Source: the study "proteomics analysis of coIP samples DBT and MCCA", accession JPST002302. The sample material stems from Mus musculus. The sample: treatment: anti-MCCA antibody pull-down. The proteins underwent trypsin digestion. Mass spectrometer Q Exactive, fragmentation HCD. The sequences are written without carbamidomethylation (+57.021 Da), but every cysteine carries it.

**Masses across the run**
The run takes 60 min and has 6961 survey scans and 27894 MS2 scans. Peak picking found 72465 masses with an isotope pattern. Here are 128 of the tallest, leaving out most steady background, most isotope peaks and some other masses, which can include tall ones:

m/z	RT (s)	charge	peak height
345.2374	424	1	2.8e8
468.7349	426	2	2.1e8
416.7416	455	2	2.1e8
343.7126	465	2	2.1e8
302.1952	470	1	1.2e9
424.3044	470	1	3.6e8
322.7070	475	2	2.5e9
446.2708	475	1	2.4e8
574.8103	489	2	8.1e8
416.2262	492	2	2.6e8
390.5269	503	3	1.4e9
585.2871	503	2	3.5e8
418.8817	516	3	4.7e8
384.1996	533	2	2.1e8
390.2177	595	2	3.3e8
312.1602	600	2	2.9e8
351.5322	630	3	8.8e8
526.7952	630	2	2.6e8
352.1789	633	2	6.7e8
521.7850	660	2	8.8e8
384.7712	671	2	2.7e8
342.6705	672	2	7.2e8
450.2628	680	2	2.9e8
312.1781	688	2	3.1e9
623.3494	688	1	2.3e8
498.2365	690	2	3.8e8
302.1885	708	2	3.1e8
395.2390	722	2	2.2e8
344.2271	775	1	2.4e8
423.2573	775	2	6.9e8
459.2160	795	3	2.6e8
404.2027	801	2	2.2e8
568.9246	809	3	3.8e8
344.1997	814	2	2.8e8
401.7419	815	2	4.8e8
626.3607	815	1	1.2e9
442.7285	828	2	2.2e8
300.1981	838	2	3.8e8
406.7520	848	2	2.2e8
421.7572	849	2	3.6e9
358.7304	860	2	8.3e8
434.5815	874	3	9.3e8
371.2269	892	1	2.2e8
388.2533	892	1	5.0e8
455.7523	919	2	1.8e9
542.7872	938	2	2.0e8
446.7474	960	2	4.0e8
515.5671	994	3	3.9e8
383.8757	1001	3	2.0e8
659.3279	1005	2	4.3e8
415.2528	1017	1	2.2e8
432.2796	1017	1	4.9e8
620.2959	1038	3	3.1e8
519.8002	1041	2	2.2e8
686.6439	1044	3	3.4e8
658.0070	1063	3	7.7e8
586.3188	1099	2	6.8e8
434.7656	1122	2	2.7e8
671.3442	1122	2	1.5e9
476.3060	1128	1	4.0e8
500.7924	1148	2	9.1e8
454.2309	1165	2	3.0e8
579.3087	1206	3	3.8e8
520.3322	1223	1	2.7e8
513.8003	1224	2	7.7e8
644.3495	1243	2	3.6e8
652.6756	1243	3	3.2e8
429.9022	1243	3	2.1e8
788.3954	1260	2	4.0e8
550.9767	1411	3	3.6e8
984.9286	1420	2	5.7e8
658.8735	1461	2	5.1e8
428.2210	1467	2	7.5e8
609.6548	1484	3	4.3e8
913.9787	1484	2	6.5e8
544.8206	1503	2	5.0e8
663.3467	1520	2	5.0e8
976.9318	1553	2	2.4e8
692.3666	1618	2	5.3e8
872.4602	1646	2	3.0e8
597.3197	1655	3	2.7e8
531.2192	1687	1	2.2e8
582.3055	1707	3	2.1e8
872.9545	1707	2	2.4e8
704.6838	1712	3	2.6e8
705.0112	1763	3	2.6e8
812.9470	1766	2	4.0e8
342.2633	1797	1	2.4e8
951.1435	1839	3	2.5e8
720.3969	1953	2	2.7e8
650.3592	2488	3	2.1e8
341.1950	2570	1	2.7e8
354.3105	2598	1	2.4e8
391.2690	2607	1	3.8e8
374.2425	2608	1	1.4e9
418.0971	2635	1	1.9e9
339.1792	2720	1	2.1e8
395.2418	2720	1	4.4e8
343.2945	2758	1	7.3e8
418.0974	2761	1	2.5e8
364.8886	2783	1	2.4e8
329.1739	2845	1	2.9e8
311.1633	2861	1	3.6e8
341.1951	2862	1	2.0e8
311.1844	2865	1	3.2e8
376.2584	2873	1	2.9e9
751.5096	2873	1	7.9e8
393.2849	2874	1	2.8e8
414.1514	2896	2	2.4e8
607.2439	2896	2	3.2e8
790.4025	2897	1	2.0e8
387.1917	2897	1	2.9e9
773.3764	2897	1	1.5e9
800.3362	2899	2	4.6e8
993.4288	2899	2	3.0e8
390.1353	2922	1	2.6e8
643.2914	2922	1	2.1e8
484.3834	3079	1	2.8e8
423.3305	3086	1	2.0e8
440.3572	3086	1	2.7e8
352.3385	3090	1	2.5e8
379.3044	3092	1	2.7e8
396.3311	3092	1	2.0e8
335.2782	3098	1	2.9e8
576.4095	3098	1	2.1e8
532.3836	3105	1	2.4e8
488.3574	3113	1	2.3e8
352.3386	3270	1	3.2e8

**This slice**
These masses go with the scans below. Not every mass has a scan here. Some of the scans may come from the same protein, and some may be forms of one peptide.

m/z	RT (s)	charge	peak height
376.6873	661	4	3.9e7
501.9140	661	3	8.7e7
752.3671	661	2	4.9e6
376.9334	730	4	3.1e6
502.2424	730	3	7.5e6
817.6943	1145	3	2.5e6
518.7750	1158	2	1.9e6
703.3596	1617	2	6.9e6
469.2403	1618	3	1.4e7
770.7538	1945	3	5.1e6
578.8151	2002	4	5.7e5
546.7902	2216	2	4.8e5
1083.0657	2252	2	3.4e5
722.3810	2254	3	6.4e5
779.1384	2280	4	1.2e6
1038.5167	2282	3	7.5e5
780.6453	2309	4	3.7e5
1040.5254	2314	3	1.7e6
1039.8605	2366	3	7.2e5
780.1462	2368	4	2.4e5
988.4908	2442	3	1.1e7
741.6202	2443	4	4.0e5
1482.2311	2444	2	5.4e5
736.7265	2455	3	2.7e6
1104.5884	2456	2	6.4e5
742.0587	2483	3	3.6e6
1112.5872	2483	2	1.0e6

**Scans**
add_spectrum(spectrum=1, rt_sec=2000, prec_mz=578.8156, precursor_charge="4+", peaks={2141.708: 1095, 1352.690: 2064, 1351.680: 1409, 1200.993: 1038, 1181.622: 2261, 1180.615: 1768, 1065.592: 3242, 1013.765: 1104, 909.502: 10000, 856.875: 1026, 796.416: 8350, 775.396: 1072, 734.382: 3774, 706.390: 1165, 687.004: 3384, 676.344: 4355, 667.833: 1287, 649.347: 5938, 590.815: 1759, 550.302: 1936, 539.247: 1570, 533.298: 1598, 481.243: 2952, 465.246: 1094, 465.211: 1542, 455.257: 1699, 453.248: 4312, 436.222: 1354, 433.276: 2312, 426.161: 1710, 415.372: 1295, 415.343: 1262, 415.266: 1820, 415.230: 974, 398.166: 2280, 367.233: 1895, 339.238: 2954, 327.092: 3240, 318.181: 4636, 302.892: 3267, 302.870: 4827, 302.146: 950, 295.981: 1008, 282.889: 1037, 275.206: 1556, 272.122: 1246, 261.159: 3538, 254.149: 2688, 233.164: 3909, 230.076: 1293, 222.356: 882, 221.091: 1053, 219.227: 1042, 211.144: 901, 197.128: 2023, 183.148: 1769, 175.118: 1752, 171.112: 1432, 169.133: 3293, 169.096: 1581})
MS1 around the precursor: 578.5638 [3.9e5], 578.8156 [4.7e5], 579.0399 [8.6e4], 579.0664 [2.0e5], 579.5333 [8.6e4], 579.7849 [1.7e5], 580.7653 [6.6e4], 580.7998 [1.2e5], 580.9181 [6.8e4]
Fragment ions: {"275.206": "y2 +KK", "433.276": "y4 +SA", "649.347": "y6 +SE", "796.416": "y7 +F", "909.502": "y8 +L", "455.257": "y8(2+)", "1065.592": "y10 +GV", "533.298": "y10(2+)", "1180.615": "y11 +N(+0.98)", "590.815": "y11(2+)", "1351.680": "y13 +GN", "676.344": "y13(2+)", "261.159": "b2 +IF", "318.181": "b3 +G", "481.243": "b4 +Y", "734.382": "b7 +PVG", "415.266": "y4-H2O", "667.833": "y13-NH3(2+)", "233.164": "a2", "453.248": "a4", "706.390": "a7", "169.133": "int PV-CO", "171.112": "int GI", "197.128": "int PV", "221.091": "int GY", "230.076": "int NN(+0.98)", "254.149": "int PVG", "272.122": "int N(+0.98)GV", "367.233": "int PVGI", "465.211": "int FGYP", "1181.622": "y11 13C", "1352.690": "y13 13C"}
Proposed sequence: IFGYPVGIIGNN(+0.98)GVLFSESAKK as its M+1 isotope
Estimated confidence: 0.90
From: Methylcrotonoyl-CoA carboxylase beta chain, mitochondrial (Mccc2, Q3ULD5)

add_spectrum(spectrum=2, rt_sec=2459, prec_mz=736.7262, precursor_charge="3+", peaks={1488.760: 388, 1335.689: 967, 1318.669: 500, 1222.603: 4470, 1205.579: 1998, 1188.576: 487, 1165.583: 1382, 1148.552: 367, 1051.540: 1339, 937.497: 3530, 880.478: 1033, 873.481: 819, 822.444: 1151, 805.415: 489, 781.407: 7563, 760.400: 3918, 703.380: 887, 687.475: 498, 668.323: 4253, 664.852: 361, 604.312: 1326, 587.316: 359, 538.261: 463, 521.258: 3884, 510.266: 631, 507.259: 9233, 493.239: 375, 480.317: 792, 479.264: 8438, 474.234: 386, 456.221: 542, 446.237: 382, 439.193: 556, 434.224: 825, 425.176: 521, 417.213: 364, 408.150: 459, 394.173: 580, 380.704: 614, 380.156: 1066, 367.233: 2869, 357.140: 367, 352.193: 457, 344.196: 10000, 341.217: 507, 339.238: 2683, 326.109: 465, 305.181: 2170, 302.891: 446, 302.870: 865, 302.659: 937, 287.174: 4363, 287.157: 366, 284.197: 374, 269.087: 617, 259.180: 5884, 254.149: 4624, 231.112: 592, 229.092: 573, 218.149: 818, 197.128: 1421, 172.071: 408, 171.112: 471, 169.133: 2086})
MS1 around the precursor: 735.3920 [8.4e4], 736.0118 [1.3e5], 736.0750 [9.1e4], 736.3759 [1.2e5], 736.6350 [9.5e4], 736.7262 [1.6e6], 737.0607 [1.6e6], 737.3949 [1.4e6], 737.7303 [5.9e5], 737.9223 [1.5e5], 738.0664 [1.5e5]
Fragment ions: {"218.149": "y2 +AK", "305.181": "y3 +S", "434.224": "y4 +E", "521.258": "y5 +S", "668.323": "y6 +F", "781.407": "y7 +L", "880.478": "y8 +V", "937.497": "y9 +G", "1051.540": "y10 +N", "1165.583": "y11 +N", "1222.603": "y12 +G", "1335.689": "y13 +I", "287.174": "b2 +(+26.02)-IF", "344.196": "b3 +G", "507.259": "b4 +Y", "604.312": "b5 +P", "703.380": "b6 +V", "760.400": "b7 +G", "873.481": "b8 +I", "1148.552": "y11-NH3", "1205.579": "y12-NH3", "1318.669": "y13-NH3", "1488.760": "y15-NH3", "259.180": "a2", "479.264": "a4", "169.133": "int PV-CO", "171.112": "int GI", "172.071": "int GN", "197.128": "int PV", "229.092": "int NN", "254.149": "int PVG", "284.197": "int GII", "341.217": "int GIIG", "367.233": "int PVGI", "417.213": "int GYPV", "480.317": "int PVGII"}
Proposed sequence: (+26.02)-IFGYPVGIIGNNGVLFSESAK
Estimated confidence: 0.90
From: Methylcrotonoyl-CoA carboxylase beta chain, mitochondrial (Mccc2, Q3ULD5)

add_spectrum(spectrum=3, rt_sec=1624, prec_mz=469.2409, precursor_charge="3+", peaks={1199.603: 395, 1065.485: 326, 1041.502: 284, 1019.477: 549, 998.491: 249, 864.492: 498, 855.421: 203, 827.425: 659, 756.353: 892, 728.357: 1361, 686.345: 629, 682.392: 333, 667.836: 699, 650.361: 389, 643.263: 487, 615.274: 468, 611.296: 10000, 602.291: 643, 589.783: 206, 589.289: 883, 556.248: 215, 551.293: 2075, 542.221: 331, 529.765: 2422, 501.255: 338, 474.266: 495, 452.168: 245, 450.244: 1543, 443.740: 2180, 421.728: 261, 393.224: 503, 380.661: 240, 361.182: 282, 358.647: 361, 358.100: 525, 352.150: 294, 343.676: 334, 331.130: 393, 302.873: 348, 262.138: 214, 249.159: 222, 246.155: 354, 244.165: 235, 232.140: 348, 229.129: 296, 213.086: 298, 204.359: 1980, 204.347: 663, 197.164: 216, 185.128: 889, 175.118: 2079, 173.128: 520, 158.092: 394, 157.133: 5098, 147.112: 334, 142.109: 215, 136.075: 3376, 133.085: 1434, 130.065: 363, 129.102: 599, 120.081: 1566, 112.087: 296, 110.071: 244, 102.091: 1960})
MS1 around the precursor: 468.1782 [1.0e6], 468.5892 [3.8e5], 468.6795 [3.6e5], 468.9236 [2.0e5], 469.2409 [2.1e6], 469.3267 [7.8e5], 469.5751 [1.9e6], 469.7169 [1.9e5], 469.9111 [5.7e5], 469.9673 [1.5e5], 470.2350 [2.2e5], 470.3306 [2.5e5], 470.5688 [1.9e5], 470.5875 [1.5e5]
Fragment ions: {"175.118": "y1 +R", "246.155": "y2 +A", "393.224": "y3 +F", "450.244": "y4 +G", "551.293": "y5 +T", "650.361": "y6 +V", "864.492": "y8 +TL", "501.255": "y9(2+) +D(+21.98)", "529.765": "y10(2+) +G", "611.296": "y11(2+) +Y", "667.836": "y12(2+) +L", "185.128": "b2 +AL", "542.221": "b5 +YGD(+21.98)", "643.263": "b6 +T", "756.353": "b7 +L", "855.421": "b8 +V", "158.092": "y1-NH3", "229.129": "y2-NH3", "1041.502": "y10-NH3", "602.291": "y11-H2O(2+)", "157.133": "a2", "615.274": "a6", "728.357": "a7", "827.425": "a8", "352.150": "int D(+21.98)TL", "358.100": "int YGD(+21.98)", "112.087": "imm R-NH3", "120.081": "imm F", "136.075": "imm Y"}
Proposed sequence: ALYGDTLVTGFAR plus a sodium ion in place of a proton (+21.982 Da), site not determined
Estimated confidence: 0.90
From: Methylcrotonoyl-CoA carboxylase beta chain, mitochondrial (Mccc2, Q3ULD5)

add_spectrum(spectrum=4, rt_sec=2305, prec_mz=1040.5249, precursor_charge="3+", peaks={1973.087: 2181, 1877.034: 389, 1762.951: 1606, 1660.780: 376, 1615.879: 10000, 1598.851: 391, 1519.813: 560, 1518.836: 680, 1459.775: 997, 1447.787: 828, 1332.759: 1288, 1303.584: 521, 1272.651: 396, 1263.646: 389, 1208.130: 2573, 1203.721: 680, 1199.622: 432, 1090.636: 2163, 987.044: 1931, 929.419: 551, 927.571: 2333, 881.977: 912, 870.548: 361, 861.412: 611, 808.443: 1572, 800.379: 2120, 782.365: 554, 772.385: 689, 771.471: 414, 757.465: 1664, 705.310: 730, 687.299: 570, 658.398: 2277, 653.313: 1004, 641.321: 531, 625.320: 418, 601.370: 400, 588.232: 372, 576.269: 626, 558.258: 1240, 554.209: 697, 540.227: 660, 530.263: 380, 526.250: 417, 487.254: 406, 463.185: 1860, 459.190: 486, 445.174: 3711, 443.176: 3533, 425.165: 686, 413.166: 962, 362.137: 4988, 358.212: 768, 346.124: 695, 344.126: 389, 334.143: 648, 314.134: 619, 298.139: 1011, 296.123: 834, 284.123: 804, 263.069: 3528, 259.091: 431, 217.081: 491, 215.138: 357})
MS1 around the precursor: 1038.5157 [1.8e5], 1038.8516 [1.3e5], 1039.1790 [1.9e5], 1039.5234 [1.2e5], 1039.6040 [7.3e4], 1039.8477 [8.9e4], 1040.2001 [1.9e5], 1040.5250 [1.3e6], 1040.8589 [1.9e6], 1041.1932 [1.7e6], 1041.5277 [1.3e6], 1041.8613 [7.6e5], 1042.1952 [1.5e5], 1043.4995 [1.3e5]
Fragment ions: {"658.398": "y6", "757.465": "y7 +V", "870.548": "y8 +I", "927.571": "y9 +G", "1090.636": "y10 +Y", "1203.721": "y11 +L", "1332.759": "y12 +E", "1447.787": "y13 +D", "1518.836": "y14 +A", "1615.879": "y15 +P", "808.443": "y15(2+)", "1762.951": "y16 +F", "881.977": "y16(2+)", "1973.087": "y18 +PL", "987.044": "y18(2+)", "1208.130": "y22(2+)", "1272.651": "y23(2+) +E", "263.069": "b2 +M(+15.99)D", "362.137": "b3 +V", "463.185": "b4 +T", "576.269": "b5 +I", "705.310": "b6 +E", "1598.851": "y15-NH3", "1199.622": "y22-NH3(2+)", "1263.646": "y23-H2O(2+)", "298.139": "b3-CH4SO", "344.126": "b3-H2O", "445.174": "b4-H2O", "558.258": "b5-H2O", "687.299": "b6-H2O", "334.143": "a3", "215.138": "int TI", "217.081": "int SE", "259.091": "int EE", "284.123": "int PAD", "296.123": "int EPS-H2O", "314.134": "int EPS", "346.124": "int SEE", "358.212": "int PLF", "413.166": "int PADE", "443.176": "int EPSE", "487.254": "int EPLF", "526.250": "int PADEL", "540.227": "int PSEEP", "653.313": "int PSEEPL"}
Proposed sequence: M(+15.99)DVTIEPSEEPLFPADELYGIVGANLKR
Estimated confidence: 0.99
From: Methylcrotonoyl-CoA carboxylase beta chain, mitochondrial (Mccc2, Q3ULD5)

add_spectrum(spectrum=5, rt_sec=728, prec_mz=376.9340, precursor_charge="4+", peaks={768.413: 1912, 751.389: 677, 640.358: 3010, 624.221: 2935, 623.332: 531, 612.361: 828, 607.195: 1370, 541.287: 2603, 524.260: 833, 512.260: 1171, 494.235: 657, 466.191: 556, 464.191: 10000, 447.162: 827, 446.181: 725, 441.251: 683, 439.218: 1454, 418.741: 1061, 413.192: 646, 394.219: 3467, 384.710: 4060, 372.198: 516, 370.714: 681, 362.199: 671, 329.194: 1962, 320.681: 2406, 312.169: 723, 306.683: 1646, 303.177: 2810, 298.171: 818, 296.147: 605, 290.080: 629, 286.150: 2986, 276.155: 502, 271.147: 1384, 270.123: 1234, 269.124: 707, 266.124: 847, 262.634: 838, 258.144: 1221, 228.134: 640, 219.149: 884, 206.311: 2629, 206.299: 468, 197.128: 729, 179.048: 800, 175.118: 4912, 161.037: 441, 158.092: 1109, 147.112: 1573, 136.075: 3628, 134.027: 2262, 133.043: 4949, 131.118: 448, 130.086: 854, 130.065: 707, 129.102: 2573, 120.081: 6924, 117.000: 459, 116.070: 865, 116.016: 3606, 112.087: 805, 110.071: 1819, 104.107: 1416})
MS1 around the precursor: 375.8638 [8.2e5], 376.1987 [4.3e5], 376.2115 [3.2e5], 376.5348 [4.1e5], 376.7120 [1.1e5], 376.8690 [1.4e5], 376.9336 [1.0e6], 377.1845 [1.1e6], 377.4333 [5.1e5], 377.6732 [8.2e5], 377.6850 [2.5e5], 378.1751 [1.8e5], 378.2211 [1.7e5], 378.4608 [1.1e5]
Fragment ions: {"175.118": "y1 +R", "464.191": "y3 +CQ(+0.98)", "624.221": "y4 +C", "394.219": "b4", "541.287": "b5 +F", "271.147": "b5(2+)", "640.358": "b6 +V", "320.681": "b6(2+)", "768.413": "b7 +Q", "384.710": "b7(2+)", "441.251": "b8(2+) +L", "158.092": "y1-NH3", "286.150": "y2-H2O", "446.181": "y3-H2O", "447.162": "y3-NH3", "607.195": "y4-NH3", "120.081": "b3-H2O(2+)", "524.260": "b5-NH3", "262.634": "b5-NH3(2+)", "623.332": "b6-NH3", "312.169": "b6-NH3(2+)", "751.389": "b7-NH3", "512.260": "b9-H2O(2+)", "612.361": "a6", "228.134": "int VQ", "266.124": "int GAH", "290.080": "int CQ(+0.98)", "413.192": "int GAHF", "110.071": "imm H", "112.087": "imm R-NH3", "133.043": "imm C(cam)"}
Proposed sequence: KGAHFVQLCCQ(+0.98)R
Estimated confidence: 0.99
From: Methylcrotonoyl-CoA carboxylase beta chain, mitochondrial (Mccc2, Q3ULD5)

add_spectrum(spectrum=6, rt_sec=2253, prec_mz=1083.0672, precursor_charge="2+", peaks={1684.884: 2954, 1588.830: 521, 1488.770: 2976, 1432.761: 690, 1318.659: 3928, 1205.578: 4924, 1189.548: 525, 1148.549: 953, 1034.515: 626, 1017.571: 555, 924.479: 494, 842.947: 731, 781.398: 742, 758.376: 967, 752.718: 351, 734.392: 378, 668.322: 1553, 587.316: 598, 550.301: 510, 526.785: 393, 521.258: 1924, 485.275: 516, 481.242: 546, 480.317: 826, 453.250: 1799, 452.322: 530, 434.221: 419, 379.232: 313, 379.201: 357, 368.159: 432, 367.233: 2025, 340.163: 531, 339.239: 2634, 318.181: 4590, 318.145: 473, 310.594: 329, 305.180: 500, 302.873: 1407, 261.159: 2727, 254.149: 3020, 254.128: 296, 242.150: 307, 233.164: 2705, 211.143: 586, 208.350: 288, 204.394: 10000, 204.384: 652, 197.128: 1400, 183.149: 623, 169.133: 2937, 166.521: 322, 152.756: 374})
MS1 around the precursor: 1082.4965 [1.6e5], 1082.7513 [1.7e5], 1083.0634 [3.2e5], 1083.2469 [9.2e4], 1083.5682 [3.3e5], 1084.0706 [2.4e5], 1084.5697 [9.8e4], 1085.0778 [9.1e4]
Compared with scan 2, the neutral mass is about 43.04 Da lighter. Recurring here: scan 2's y3, y4, y5, y6 and y7.
Fragment ions: {"305.180": "y3 +SAK", "434.221": "y4 +E", "521.258": "y5 +S", "668.322": "y6 +F", "781.398": "y7 +L", "1034.515": "y10 +N(-17.03)GV", "1148.549": "y11 +N", "1205.578": "y12 +G", "1318.659": "y13 +I", "1488.770": "y15 +GI", "1684.884": "y17 +PV", "842.947": "y17(2+)", "924.479": "y18(2+) +Y", "261.159": "b2 +IF", "318.181": "b3 +G", "481.242": "b4 +Y", "734.392": "b7 +PVG", "1017.571": "b10 +IIG", "233.164": "a2", "453.250": "a4", "169.133": "int PV-CO", "197.128": "int PV", "254.149": "int PVG", "318.145": "int GYP", "367.233": "int PVGI", "368.159": "int FGY", "480.317": "int PVGII"}
Proposed sequence: IFGYPVGIIGNN(-17.03)GVLFSESAK
Estimated confidence: 0.60
Competing matches: IFGYPVGIIGN(-17.03)NGVLFSESAK (prob. 0.15)
From: Methylcrotonoyl-CoA carboxylase beta chain, mitochondrial (Mccc2, Q3ULD5), if the peptide is right

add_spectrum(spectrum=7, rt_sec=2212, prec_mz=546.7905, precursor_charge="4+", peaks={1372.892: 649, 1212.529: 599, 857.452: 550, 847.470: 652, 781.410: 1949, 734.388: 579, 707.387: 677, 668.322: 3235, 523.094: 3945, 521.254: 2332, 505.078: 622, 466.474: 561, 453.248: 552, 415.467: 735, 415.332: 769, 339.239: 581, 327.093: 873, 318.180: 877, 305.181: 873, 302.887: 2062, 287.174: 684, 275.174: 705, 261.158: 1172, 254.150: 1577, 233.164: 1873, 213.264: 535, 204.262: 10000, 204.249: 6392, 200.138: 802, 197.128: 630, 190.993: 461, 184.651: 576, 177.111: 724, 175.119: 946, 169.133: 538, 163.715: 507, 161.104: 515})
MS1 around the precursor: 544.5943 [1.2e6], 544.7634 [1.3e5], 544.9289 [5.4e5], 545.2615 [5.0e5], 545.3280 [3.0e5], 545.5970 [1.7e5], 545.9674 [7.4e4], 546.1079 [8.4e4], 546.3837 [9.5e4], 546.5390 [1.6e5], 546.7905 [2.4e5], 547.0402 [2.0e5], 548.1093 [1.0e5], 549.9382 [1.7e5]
Fragment ions: {"305.181": "y3 +SAK", "521.254": "y5 +SE", "668.322": "y6 +F", "781.410": "y7 +L", "261.158": "b2 +IF", "318.180": "b3 +G", "734.388": "b7", "847.470": "b8 +I", "200.138": "y2-H2O", "287.174": "y3-H2O", "233.164": "a2", "254.150": "int PVG"}
Proposed sequence: IFGYPVGIIGNN(+0.98)GVLFSESAK as its M+1 isotope
Estimated confidence: 0.75
Competing matches: IFGYPVGIIGN(+0.98)NGVLFSESAK as its M+1 isotope (prob. 0.15)
From: Methylcrotonoyl-CoA carboxylase beta chain, mitochondrial (Mccc2, Q3ULD5)

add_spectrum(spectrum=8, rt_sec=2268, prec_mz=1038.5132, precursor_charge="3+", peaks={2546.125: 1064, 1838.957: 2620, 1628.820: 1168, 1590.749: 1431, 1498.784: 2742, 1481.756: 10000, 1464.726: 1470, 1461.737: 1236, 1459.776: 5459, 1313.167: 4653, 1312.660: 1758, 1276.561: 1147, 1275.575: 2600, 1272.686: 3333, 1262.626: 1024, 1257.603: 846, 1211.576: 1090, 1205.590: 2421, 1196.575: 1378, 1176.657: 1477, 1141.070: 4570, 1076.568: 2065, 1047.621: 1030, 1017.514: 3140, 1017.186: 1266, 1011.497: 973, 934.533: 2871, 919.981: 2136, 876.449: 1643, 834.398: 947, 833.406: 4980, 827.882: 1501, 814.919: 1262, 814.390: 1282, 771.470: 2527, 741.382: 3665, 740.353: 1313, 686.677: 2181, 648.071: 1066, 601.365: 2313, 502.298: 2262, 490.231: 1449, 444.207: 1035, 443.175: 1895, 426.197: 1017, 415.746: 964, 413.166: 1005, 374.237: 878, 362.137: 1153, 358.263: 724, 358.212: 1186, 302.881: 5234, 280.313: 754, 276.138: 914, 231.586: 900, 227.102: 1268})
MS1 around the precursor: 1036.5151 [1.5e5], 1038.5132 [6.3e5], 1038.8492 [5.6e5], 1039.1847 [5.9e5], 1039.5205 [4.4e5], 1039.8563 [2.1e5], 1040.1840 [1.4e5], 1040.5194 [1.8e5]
Fragment ions: {"374.237": "y3 +NLK", "502.298": "y5 +GA", "601.365": "y6 +V", "771.470": "y8 +GI", "934.533": "y9 +Y", "1047.621": "y10 +L", "1176.657": "y11 +E", "1481.756": "y14 +PAD(+21.98)", "741.382": "y14(2+)", "1628.820": "y15 +F", "814.919": "y15(2+)", "1838.957": "y17 +PL", "919.981": "y17(2+)", "1141.070": "y21(2+)", "1205.590": "y22(2+) +E", "1312.660": "y24(2+) +TI", "276.138": "b2 +KM(+15.99)", "490.231": "b4 +DV", "833.406": "b7 +TIE", "1275.575": "b11", "1464.726": "y14-NH3", "1196.575": "y22-H2O(2+)", "1211.576": "b11-CH4SO", "1017.186": "precursor-CH4SO(3+)", "227.102": "int EP", "358.212": "int PLF", "362.137": "int M(+15.99)DV", "443.175": "int EPSE", "1017.514": "precursor-CH4SO(3+) 13C", "1313.167": "y24(2+) 13C"}
Proposed sequence: KM(+15.99)DVTIEPSEEPLFPADELYGIVGANLK with a sodium ion in place of a proton (+21.982 Da) (unlocalised)
Estimated confidence: 0.90
From: Methylcrotonoyl-CoA carboxylase beta chain, mitochondrial (Mccc2, Q3ULD5)

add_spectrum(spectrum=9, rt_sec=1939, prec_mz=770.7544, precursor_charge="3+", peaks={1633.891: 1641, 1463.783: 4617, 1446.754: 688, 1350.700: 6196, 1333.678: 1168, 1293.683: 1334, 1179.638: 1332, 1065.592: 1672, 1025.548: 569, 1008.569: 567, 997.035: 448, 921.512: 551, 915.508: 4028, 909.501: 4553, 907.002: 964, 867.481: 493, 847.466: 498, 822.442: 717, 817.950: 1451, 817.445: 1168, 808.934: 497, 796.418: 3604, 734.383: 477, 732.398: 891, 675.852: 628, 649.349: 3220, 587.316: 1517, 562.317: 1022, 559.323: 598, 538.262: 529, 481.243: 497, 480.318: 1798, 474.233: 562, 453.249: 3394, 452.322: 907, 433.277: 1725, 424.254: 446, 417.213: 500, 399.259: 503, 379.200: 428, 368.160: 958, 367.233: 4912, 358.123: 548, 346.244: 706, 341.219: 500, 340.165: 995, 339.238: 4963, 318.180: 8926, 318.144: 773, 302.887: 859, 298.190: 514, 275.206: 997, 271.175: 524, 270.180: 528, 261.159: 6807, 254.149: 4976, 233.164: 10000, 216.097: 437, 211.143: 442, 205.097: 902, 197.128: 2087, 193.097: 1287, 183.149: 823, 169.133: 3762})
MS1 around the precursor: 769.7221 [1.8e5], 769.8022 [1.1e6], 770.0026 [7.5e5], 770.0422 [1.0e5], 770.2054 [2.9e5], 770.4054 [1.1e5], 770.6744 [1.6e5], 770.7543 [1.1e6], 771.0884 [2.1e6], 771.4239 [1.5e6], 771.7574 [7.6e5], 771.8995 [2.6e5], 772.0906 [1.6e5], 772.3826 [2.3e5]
Fragment ions: {"275.206": "y2 +KK", "346.244": "y3 +A", "433.277": "y4 +S", "562.317": "y5 +E", "649.349": "y6 +S", "796.418": "y7 +F", "909.501": "y8 +L", "1008.569": "y9 +V", "1065.592": "y10 +G", "1179.638": "y11 +N", "1293.683": "y12 +N", "1350.700": "y13 +G", "675.852": "y13(2+)", "1463.783": "y14 +I", "732.398": "y14(2+)", "1633.891": "y16 +GI", "817.445": "y16(2+)", "915.508": "y18(2+) +PV", "997.035": "y19(2+) +Y", "1025.548": "y20(2+) +G", "261.159": "b2 +IF", "318.180": "b3 +G", "481.243": "b4 +Y", "734.383": "b7 +PVG", "847.466": "b8 +I", "1333.678": "y13-NH3", "1446.754": "y14-NH3", "808.934": "y16-NH3(2+)", "907.002": "y18-NH3(2+)", "233.164": "a2", "453.249": "a4", "169.133": "int PV-CO", "197.128": "int PV", "205.097": "int FG", "254.149": "int PVG", "270.180": "int VGI", "318.144": "int GYP", "341.219": "int GIIG", "367.233": "int PVGI", "368.160": "int FGY", "417.213": "int GYPV", "480.318": "int PVGII", "817.950": "y16(2+) 13C"}
Proposed sequence: IFGYPVGIIGNNGVLFSESAKK
Estimated confidence: 0.99
From: Methylcrotonoyl-CoA carboxylase beta chain, mitochondrial (Mccc2, Q3ULD5)

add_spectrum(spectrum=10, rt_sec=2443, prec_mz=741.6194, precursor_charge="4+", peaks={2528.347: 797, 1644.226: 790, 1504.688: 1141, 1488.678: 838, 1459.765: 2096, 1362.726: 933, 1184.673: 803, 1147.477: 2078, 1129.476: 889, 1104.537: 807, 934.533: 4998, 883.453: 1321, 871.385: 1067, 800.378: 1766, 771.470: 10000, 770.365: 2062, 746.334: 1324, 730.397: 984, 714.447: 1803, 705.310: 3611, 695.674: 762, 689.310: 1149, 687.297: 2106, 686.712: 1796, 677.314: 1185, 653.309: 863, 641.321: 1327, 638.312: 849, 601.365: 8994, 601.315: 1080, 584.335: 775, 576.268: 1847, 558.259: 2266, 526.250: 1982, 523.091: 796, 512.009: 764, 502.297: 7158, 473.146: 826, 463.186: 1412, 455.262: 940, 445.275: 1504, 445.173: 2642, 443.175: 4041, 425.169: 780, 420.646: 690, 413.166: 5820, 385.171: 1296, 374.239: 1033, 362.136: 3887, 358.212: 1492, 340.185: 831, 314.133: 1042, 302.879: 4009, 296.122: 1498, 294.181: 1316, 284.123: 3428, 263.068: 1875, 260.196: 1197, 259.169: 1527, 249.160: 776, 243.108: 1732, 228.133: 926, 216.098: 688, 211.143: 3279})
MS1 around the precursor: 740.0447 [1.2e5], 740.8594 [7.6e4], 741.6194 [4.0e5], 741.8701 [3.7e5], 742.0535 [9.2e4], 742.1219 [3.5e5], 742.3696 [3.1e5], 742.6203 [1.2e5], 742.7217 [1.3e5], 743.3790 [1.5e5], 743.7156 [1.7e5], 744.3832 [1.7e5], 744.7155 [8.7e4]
Against scan 4, this peptide measures about 156.10 Da lighter. Recurring here: scan 4's b2, b3, b4, b5 and b6. Moved by the same mass: scan 4's y6 to 502.297 (y5 here), y7 to 601.365 (y6 here), y8 to 714.447 (y7 here), y9 to 771.470 (y8 here), y10 to 934.533 (y9 here).
Fragment ions: {"260.196": "y2 +LK", "374.239": "y3 +N", "445.275": "y4 +A", "502.297": "y5 +G", "601.365": "y6 +V", "714.447": "y7 +I", "771.470": "y8 +G", "934.533": "y9 +Y", "1362.726": "y13", "1459.765": "y14 +P", "730.397": "y14(2+)", "263.068": "b2 +M(+15.99)D", "362.136": "b3 +V", "463.186": "b4 +T", "576.268": "b5 +I", "705.310": "b6 +E", "1147.477": "b10", "1504.688": "b13 +PLF", "584.335": "y6-NH3", "445.173": "b4-H2O", "558.259": "b5-H2O", "687.297": "b6-H2O", "871.385": "b8-H2O", "1129.476": "b10-H2O", "677.314": "a6", "211.143": "int PL", "228.133": "int NL", "243.108": "int GAN", "284.123": "int PAD", "296.122": "int EPS-H2O", "314.133": "int EPS", "340.185": "int IEP", "358.212": "int PLF", "413.166": "int PADE", "443.175": "int EPSE", "455.262": "int PLFP", "526.250": "int PADEL", "653.309": "int PSEEPL", "689.310": "int PADELY"}
Proposed sequence: M(+15.99)DVTIEPSEEPLFPADELYGIVGANLK
Estimated confidence: 0.99
From: Methylcrotonoyl-CoA carboxylase beta chain, mitochondrial (Mccc2, Q3ULD5)

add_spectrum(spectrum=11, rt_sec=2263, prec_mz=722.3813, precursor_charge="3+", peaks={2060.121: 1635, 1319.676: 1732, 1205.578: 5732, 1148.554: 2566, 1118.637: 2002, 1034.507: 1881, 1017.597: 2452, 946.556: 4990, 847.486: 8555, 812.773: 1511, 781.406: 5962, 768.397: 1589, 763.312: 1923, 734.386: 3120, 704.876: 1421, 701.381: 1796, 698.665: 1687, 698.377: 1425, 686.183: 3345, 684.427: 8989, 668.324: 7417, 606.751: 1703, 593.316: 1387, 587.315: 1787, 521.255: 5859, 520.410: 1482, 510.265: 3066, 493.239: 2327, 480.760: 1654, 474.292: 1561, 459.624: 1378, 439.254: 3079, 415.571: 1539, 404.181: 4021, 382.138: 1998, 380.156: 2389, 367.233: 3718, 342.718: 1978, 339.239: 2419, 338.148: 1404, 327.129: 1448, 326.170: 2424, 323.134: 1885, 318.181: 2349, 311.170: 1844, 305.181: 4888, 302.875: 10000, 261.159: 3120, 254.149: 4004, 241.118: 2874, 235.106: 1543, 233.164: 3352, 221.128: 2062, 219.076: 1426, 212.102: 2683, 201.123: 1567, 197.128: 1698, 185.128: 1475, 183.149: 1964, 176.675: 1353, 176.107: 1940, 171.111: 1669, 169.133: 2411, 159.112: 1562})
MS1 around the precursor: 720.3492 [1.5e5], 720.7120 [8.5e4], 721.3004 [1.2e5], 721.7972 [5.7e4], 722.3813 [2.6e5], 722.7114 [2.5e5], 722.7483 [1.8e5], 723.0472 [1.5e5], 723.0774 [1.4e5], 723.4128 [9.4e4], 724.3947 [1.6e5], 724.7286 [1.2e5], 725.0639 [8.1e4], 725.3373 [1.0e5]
Relative to scan 2, the neutral mass is about 43.03 Da lighter. Shared peaks include that scan's y3, y5, y6 and y7.
Fragment ions: {"305.181": "y3 +SAK", "521.255": "y5 +SE", "668.324": "y6 +F", "781.406": "y7 +L", "1034.507": "y10 +N(-17.03)GV", "1148.554": "y11 +N", "1205.578": "y12 +G", "261.159": "b2 +IF", "318.181": "b3 +G", "734.386": "b7", "201.123": "y2-NH3", "233.164": "a2", "254.149": "int PVG", "367.233": "int PVGI"}
Proposed sequence: IFGYPVGIIGNN(-17.03)GVLFSESAK
Estimated confidence: 0.50
Competing matches: IFGYPVGIIGN(-17.03)NGVLFSESAK (prob. 0.20)
From: Methylcrotonoyl-CoA carboxylase beta chain, mitochondrial (Mccc2, Q3ULD5), if the peptide is right

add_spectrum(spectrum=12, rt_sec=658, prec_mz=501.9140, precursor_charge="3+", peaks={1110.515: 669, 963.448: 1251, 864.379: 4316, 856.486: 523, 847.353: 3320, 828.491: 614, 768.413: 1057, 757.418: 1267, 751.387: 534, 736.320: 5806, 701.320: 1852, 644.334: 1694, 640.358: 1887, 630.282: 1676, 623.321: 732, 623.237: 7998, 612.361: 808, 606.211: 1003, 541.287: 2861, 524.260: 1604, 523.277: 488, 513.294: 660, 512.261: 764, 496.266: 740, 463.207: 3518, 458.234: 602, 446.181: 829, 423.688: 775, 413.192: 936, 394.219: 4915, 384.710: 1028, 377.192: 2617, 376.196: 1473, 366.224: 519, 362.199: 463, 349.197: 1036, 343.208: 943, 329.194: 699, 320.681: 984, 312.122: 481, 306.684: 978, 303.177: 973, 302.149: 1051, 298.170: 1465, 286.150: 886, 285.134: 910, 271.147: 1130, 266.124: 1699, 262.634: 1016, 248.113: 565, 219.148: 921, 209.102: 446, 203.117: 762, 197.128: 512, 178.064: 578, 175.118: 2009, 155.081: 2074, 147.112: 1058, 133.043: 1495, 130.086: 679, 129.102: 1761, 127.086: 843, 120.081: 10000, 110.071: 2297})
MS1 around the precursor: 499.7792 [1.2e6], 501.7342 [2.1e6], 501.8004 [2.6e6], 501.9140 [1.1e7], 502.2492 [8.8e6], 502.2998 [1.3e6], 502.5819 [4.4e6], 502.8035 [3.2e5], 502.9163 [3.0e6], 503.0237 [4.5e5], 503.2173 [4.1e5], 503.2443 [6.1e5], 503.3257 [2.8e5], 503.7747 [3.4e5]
Against scan 5, this peptide measures about 0.99 Da lighter. Recurring here: that scan's b4, b5, b5(2+), b6, b6(2+), b7, b7(2+) and y1. Moved by the same mass: scan 5's y3 to 463.207, y4 to 623.237.
Fragment ions: {"175.118": "y1 +R", "303.177": "y2 +Q", "463.207": "y3 +C", "623.237": "y4 +C", "312.122": "y4(2+)", "736.320": "y5 +L", "864.379": "y6 +Q", "963.448": "y7 +V", "1110.515": "y8 +F", "394.219": "b4", "541.287": "b5 +F", "271.147": "b5(2+)", "640.358": "b6 +V", "320.681": "b6(2+)", "768.413": "b7 +Q", "384.710": "b7(2+)", "286.150": "y2-NH3", "446.181": "y3-NH3", "606.211": "y4-NH3", "847.353": "y6-NH3", "120.081": "b3-H2O(2+)", "377.192": "b4-NH3", "523.277": "b5-H2O", "524.260": "b5-NH3", "262.634": "b5-NH3(2+)", "751.387": "b7-NH3", "376.196": "b7-NH3(2+)", "512.261": "b9-H2O(2+)", "366.224": "a4", "513.294": "a5", "612.361": "a6", "209.102": "int AH", "266.124": "int GAH", "285.134": "int HF", "413.192": "int GAHF", "110.071": "imm H", "133.043": "imm C(cam)"}
Proposed sequence: KGAHFVQLCCQR
Estimated confidence: 0.99
From: Methylcrotonoyl-CoA carboxylase beta chain, mitochondrial (Mccc2, Q3ULD5)

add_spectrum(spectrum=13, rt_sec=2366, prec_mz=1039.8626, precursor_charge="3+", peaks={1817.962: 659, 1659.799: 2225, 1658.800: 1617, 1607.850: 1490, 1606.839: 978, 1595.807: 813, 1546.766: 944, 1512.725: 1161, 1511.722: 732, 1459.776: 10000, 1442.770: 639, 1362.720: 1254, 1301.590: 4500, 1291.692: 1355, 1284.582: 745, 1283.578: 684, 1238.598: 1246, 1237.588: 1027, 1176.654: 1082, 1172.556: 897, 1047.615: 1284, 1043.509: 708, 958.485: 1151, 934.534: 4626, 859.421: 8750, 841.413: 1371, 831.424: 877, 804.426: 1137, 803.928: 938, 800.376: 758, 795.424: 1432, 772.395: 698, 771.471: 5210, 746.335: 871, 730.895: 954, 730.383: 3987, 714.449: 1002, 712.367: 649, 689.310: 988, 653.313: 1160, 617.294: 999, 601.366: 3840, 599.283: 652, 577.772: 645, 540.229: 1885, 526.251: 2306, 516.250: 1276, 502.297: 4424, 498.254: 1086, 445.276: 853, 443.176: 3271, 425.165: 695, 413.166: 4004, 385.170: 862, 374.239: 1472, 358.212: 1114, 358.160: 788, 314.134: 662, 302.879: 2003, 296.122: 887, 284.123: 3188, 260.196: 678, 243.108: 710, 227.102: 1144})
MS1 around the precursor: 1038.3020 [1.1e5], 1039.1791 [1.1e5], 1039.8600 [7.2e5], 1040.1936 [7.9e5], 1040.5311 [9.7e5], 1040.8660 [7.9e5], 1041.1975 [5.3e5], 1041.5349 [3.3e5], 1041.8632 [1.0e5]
Relative to scan 8, the neutral mass is about 4.05 Da heavier. The peaks in common include that scan's y3, y5, y6, y8, y9, y10 and y11.
Fragment ions: {"260.196": "y2 +LK", "374.239": "y3 +N", "445.276": "y4 +A", "502.297": "y5 +G", "601.366": "y6 +V", "714.449": "y7 +I", "771.471": "y8 +G", "934.534": "y9 +Y", "1047.615": "y10 +L", "1176.654": "y11 +E", "1291.692": "y12 +D", "1362.720": "y13 +A", "1459.776": "y14 +P", "1606.839": "y15 +F", "803.928": "y15(2+)", "516.250": "b4", "617.294": "b5 +T", "730.383": "b6 +I", "859.421": "b7 +E", "1043.509": "b9 +PS", "1172.556": "b10 +E", "1301.590": "b11 +E", "1511.722": "b13 +PL", "1658.800": "b14 +F", "795.424": "y15-NH3(2+)", "599.283": "b5-H2O", "712.367": "b6-H2O", "841.413": "b7-H2O", "577.772": "b10-H2O(2+)", "1237.588": "b11-CH4SO", "1283.578": "b11-H2O", "831.424": "a7", "227.102": "int EP", "243.108": "int GAN", "284.123": "int PAD", "296.122": "int EPS-H2O", "314.134": "int EPS", "358.160": "int DEL", "358.212": "int PLF", "413.166": "int PADE", "443.176": "int EPSE", "526.251": "int PADEL", "540.229": "int PSEEP", "653.313": "int PSEEPL", "689.310": "int PADELY", "804.426": "y15(2+) 13C", "1238.598": "b11-CH4SO 13C", "1284.582": "b11-H2O 13C", "1512.725": "b13 13C", "1607.850": "y15 13C", "1659.799": "b14 13C"}
Proposed sequence: (+26.02)-KM(+15.99)DVTIEPSEEPLFPADELYGIVGANLK
Estimated confidence: 0.85
From: Methylcrotonoyl-CoA carboxylase beta chain, mitochondrial (Mccc2, Q3ULD5)

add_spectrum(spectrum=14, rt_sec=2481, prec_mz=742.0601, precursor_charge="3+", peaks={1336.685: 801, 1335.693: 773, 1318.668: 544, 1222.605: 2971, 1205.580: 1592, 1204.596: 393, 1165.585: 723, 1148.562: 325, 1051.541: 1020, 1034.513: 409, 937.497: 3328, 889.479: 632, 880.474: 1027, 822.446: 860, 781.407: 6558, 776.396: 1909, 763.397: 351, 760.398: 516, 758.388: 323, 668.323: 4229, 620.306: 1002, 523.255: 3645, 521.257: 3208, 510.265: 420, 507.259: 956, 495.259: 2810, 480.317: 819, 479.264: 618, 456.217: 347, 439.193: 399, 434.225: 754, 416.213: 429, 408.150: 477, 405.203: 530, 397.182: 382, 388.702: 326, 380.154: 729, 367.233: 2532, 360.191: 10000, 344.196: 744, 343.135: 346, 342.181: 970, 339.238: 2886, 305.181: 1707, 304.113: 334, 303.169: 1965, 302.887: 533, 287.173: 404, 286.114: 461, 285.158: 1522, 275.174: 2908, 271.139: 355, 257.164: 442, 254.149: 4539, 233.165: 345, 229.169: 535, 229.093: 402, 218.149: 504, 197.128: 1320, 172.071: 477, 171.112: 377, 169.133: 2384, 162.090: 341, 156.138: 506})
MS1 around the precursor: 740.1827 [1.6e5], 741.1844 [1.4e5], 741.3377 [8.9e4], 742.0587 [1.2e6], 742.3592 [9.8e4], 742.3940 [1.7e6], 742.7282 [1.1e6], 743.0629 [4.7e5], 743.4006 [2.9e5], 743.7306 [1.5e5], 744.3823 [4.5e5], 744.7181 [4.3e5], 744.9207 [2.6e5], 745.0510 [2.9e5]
Compared with scan 2, the neutral mass is about 16.00 Da heavier. Recurring here: scan 2's y6, y7, y8, y9, y10, y11, y12 and y13. Moved by the same mass: scan 2's b2 to 303.169, b3 to 360.191, b4 to 523.255, b5 to 620.306, b7 to 776.396.
Fragment ions: {"218.149": "y2 +AK", "305.181": "y3 +S", "434.225": "y4 +E", "521.257": "y5 +S", "668.323": "y6 +F", "781.407": "y7 +L", "880.474": "y8 +V", "937.497": "y9 +G", "1051.541": "y10 +N", "1165.585": "y11 +N", "1222.605": "y12 +G", "1335.693": "y13 +I", "303.169": "b2 +(+42.01)-IF", "360.191": "b3 +G", "523.255": "b4 +Y", "620.306": "b5 +P", "776.396": "b7 +VG", "889.479": "b8 +I", "287.173": "y3-H2O", "416.213": "y4-H2O", "763.397": "y7-H2O", "1034.513": "y10-NH3", "1148.562": "y11-NH3", "1204.596": "y12-H2O", "1205.580": "y12-NH3", "1318.668": "y13-NH3", "285.158": "b2-H2O", "342.181": "b3-H2O", "758.388": "b7-H2O", "275.174": "a2", "495.259": "a4", "169.133": "int PV-CO", "171.112": "int GI", "172.071": "int GN", "197.128": "int PV", "229.093": "int NN", "254.149": "int PVG", "271.139": "int NGV", "286.114": "int GNN", "304.113": "int SES", "343.135": "int GNNG", "367.233": "int PVGI", "480.317": "int PVGII", "1336.685": "y13 13C"}
Proposed sequence: (+42.01)-IFGYPVGIIGNNGVLFSESAK
Estimated confidence: 0.90
From: Methylcrotonoyl-CoA carboxylase beta chain, mitochondrial (Mccc2, Q3ULD5)

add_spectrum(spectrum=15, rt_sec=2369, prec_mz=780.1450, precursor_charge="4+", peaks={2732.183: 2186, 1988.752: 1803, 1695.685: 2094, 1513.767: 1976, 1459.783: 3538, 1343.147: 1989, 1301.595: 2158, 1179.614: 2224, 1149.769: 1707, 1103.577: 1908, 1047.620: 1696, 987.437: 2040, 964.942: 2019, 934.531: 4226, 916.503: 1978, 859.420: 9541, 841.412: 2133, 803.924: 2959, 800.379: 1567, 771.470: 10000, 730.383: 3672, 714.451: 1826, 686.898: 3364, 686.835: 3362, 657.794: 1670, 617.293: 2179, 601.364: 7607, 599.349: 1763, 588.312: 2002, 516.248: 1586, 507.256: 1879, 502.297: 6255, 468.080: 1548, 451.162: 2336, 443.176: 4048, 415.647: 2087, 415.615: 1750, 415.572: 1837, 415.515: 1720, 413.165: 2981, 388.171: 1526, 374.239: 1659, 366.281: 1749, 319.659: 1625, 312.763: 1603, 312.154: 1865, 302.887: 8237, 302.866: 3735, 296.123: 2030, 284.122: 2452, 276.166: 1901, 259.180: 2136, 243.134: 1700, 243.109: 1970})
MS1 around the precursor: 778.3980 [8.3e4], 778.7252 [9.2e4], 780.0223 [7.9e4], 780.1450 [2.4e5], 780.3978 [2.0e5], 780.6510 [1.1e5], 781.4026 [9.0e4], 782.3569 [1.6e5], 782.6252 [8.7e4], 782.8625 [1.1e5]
The same neutral mass as scan 13, at another charge and at about the same time. A modification may sit on another residue here, which would move the fragments between the two sites. Recurring here: scan 13's y5, y6, y7, y8, y9, y10, y14 and y15(2+).
Fragment ions: {"374.239": "y3 +NLK", "502.297": "y5 +GA", "601.364": "y6 +V", "714.451": "y7 +I", "771.470": "y8 +G", "934.531": "y9 +Y", "1047.620": "y10 +L", "1459.783": "y14", "803.924": "y15(2+) +F", "516.248": "b4", "617.293": "b5 +T", "730.383": "b6 +I", "859.420": "b7 +E", "1301.595": "b11", "841.412": "b7-H2O", "243.109": "int GAN", "243.134": "int IE", "284.122": "int PAD", "413.165": "int PADE", "443.176": "int EPSE"}
Proposed sequence: (+42.01)-KMDVTIEPSEEPLFPADELYGIVGANLK
Estimated confidence: 0.85
From: Methylcrotonoyl-CoA carboxylase beta chain, mitochondrial (Mccc2, Q3ULD5)

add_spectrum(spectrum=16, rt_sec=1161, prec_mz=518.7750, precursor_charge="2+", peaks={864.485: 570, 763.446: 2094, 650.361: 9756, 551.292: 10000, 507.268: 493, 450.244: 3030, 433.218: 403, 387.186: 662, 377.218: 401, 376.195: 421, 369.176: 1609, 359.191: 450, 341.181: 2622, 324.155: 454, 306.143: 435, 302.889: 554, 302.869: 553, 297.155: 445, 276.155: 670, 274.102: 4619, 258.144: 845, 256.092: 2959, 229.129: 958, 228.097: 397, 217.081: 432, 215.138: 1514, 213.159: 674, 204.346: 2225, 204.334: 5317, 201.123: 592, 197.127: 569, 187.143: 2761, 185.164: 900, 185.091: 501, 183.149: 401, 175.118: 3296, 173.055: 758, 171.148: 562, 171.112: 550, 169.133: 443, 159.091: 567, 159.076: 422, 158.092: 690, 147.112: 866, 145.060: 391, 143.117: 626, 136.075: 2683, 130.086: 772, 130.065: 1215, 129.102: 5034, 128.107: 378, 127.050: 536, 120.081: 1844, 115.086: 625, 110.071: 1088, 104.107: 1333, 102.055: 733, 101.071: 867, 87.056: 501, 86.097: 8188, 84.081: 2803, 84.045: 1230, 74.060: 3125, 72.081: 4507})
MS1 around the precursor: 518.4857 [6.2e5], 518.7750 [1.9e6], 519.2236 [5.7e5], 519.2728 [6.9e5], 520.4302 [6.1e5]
Against scan 3, the neutral mass is about 369.17 Da lighter. Shared peaks include that scan's y1, y4, y5, y6 and y8. Shifted by that mass: scan 3's b5 to 173.055 (b2 here), b6 to 274.102 (b3 here), b7 to 387.186 (b4 here).
Fragment ions: {"175.118": "y1 +R", "450.244": "y4 +GFA", "551.292": "y5 +T", "650.361": "y6 +V", "763.446": "y7 +L", "864.485": "y8 +T", "173.055": "b2 +GD", "274.102": "b3 +T", "387.186": "b4 +L", "158.092": "y1-NH3", "229.129": "y2-NH3", "376.195": "y3-NH3", "433.218": "y4-NH3", "256.092": "b3-H2O", "369.176": "b4-H2O", "145.060": "a2", "359.191": "a4", "159.076": "int TG", "185.164": "int LV-CO", "187.143": "int TL-CO", "197.127": "int TL-H2O", "201.123": "int VT", "213.159": "int LV", "215.138": "int TL", "217.081": "int DT", "258.144": "int VTG", "306.143": "int TGF", "72.081": "imm V", "74.060": "imm T", "86.097": "imm L/I", "120.081": "imm F"}
Proposed sequence: GDTLVTGFAR
Estimated confidence: 0.99
From: Methylcrotonoyl-CoA carboxylase beta chain, mitochondrial (Mccc2, Q3ULD5)

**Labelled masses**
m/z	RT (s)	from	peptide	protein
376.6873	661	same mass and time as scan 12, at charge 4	KGAHFVQLCCQR	Mccc2
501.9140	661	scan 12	KGAHFVQLCCQR	Mccc2
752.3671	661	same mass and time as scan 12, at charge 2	KGAHFVQLCCQR	Mccc2
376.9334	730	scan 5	KGAHFVQLCCQ(+0.98)R	Mccc2
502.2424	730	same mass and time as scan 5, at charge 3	KGAHFVQLCCQ(+0.98)R	Mccc2
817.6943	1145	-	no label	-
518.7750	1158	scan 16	GDTLVTGFAR	Mccc2
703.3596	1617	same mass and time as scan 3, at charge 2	ALYGDTLVTGFAR with a sodium ion in place of a proton (+21.982 Da); the site is not settled	Mccc2
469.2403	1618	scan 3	ALYGDTLVTGFAR + a sodium ion in place of a proton (+21.982 Da) (site open)	Mccc2
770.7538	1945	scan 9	IFGYPVGIIGNNGVLFSESAKK	Mccc2
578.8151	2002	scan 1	IFGYPVGIIGNN(+0.98)GVLFSESAKK as its M+1 isotope	Mccc2
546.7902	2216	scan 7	IFGYPVGIIGNN(+0.98)GVLFSESAK as its M+1 isotope (uncertain)	Mccc2
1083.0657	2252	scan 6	IFGYPVGIIGNN(-17.03)GVLFSESAK (uncertain)	Mccc2, if the peptide is right
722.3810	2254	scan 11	IFGYPVGIIGNN(-17.03)GVLFSESAK (uncertain)	Mccc2, if the peptide is right
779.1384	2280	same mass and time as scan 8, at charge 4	KM(+15.99)DVTIEPSEEPLFPADELYGIVGANLK with a sodium ion in place of a proton (+21.982 Da); the site is not settled	Mccc2
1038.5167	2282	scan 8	KM(+15.99)DVTIEPSEEPLFPADELYGIVGANLK with a sodium ion in place of a proton (+21.982 Da); the site is not settled	Mccc2
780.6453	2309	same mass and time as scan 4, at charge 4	M(+15.99)DVTIEPSEEPLFPADELYGIVGANLKR	Mccc2
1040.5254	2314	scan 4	M(+15.99)DVTIEPSEEPLFPADELYGIVGANLKR	Mccc2
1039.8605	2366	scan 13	(+26.02)-KM(+15.99)DVTIEPSEEPLFPADELYGIVGANLK	Mccc2
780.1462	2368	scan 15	(+42.01)-KMDVTIEPSEEPLFPADELYGIVGANLK	Mccc2
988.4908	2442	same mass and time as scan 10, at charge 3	M(+15.99)DVTIEPSEEPLFPADELYGIVGANLK	Mccc2
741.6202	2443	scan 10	M(+15.99)DVTIEPSEEPLFPADELYGIVGANLK	Mccc2
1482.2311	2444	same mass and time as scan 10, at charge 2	M(+15.99)DVTIEPSEEPLFPADELYGIVGANLK	Mccc2
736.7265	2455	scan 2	(+26.02)-IFGYPVGIIGNNGVLFSESAK	Mccc2
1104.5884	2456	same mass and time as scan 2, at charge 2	(+26.02)-IFGYPVGIIGNNGVLFSESAK	Mccc2
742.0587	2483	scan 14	(+42.01)-IFGYPVGIIGNNGVLFSESAK	Mccc2
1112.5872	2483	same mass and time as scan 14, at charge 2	(+42.01)-IFGYPVGIIGNNGVLFSESAK	Mccc2

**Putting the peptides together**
- Scans 1, 2, 3, 4, 5, 7, 8, 9, 10, 12, 13, 14, 15 and 16: 8 peptides of Methylcrotonoyl-CoA carboxylase beta chain, mitochondrial (Mccc2, Q3ULD5). These scans cover residues 299-327 and 349-394 of its 563 residues. Scans 6 and 11 may belong here too.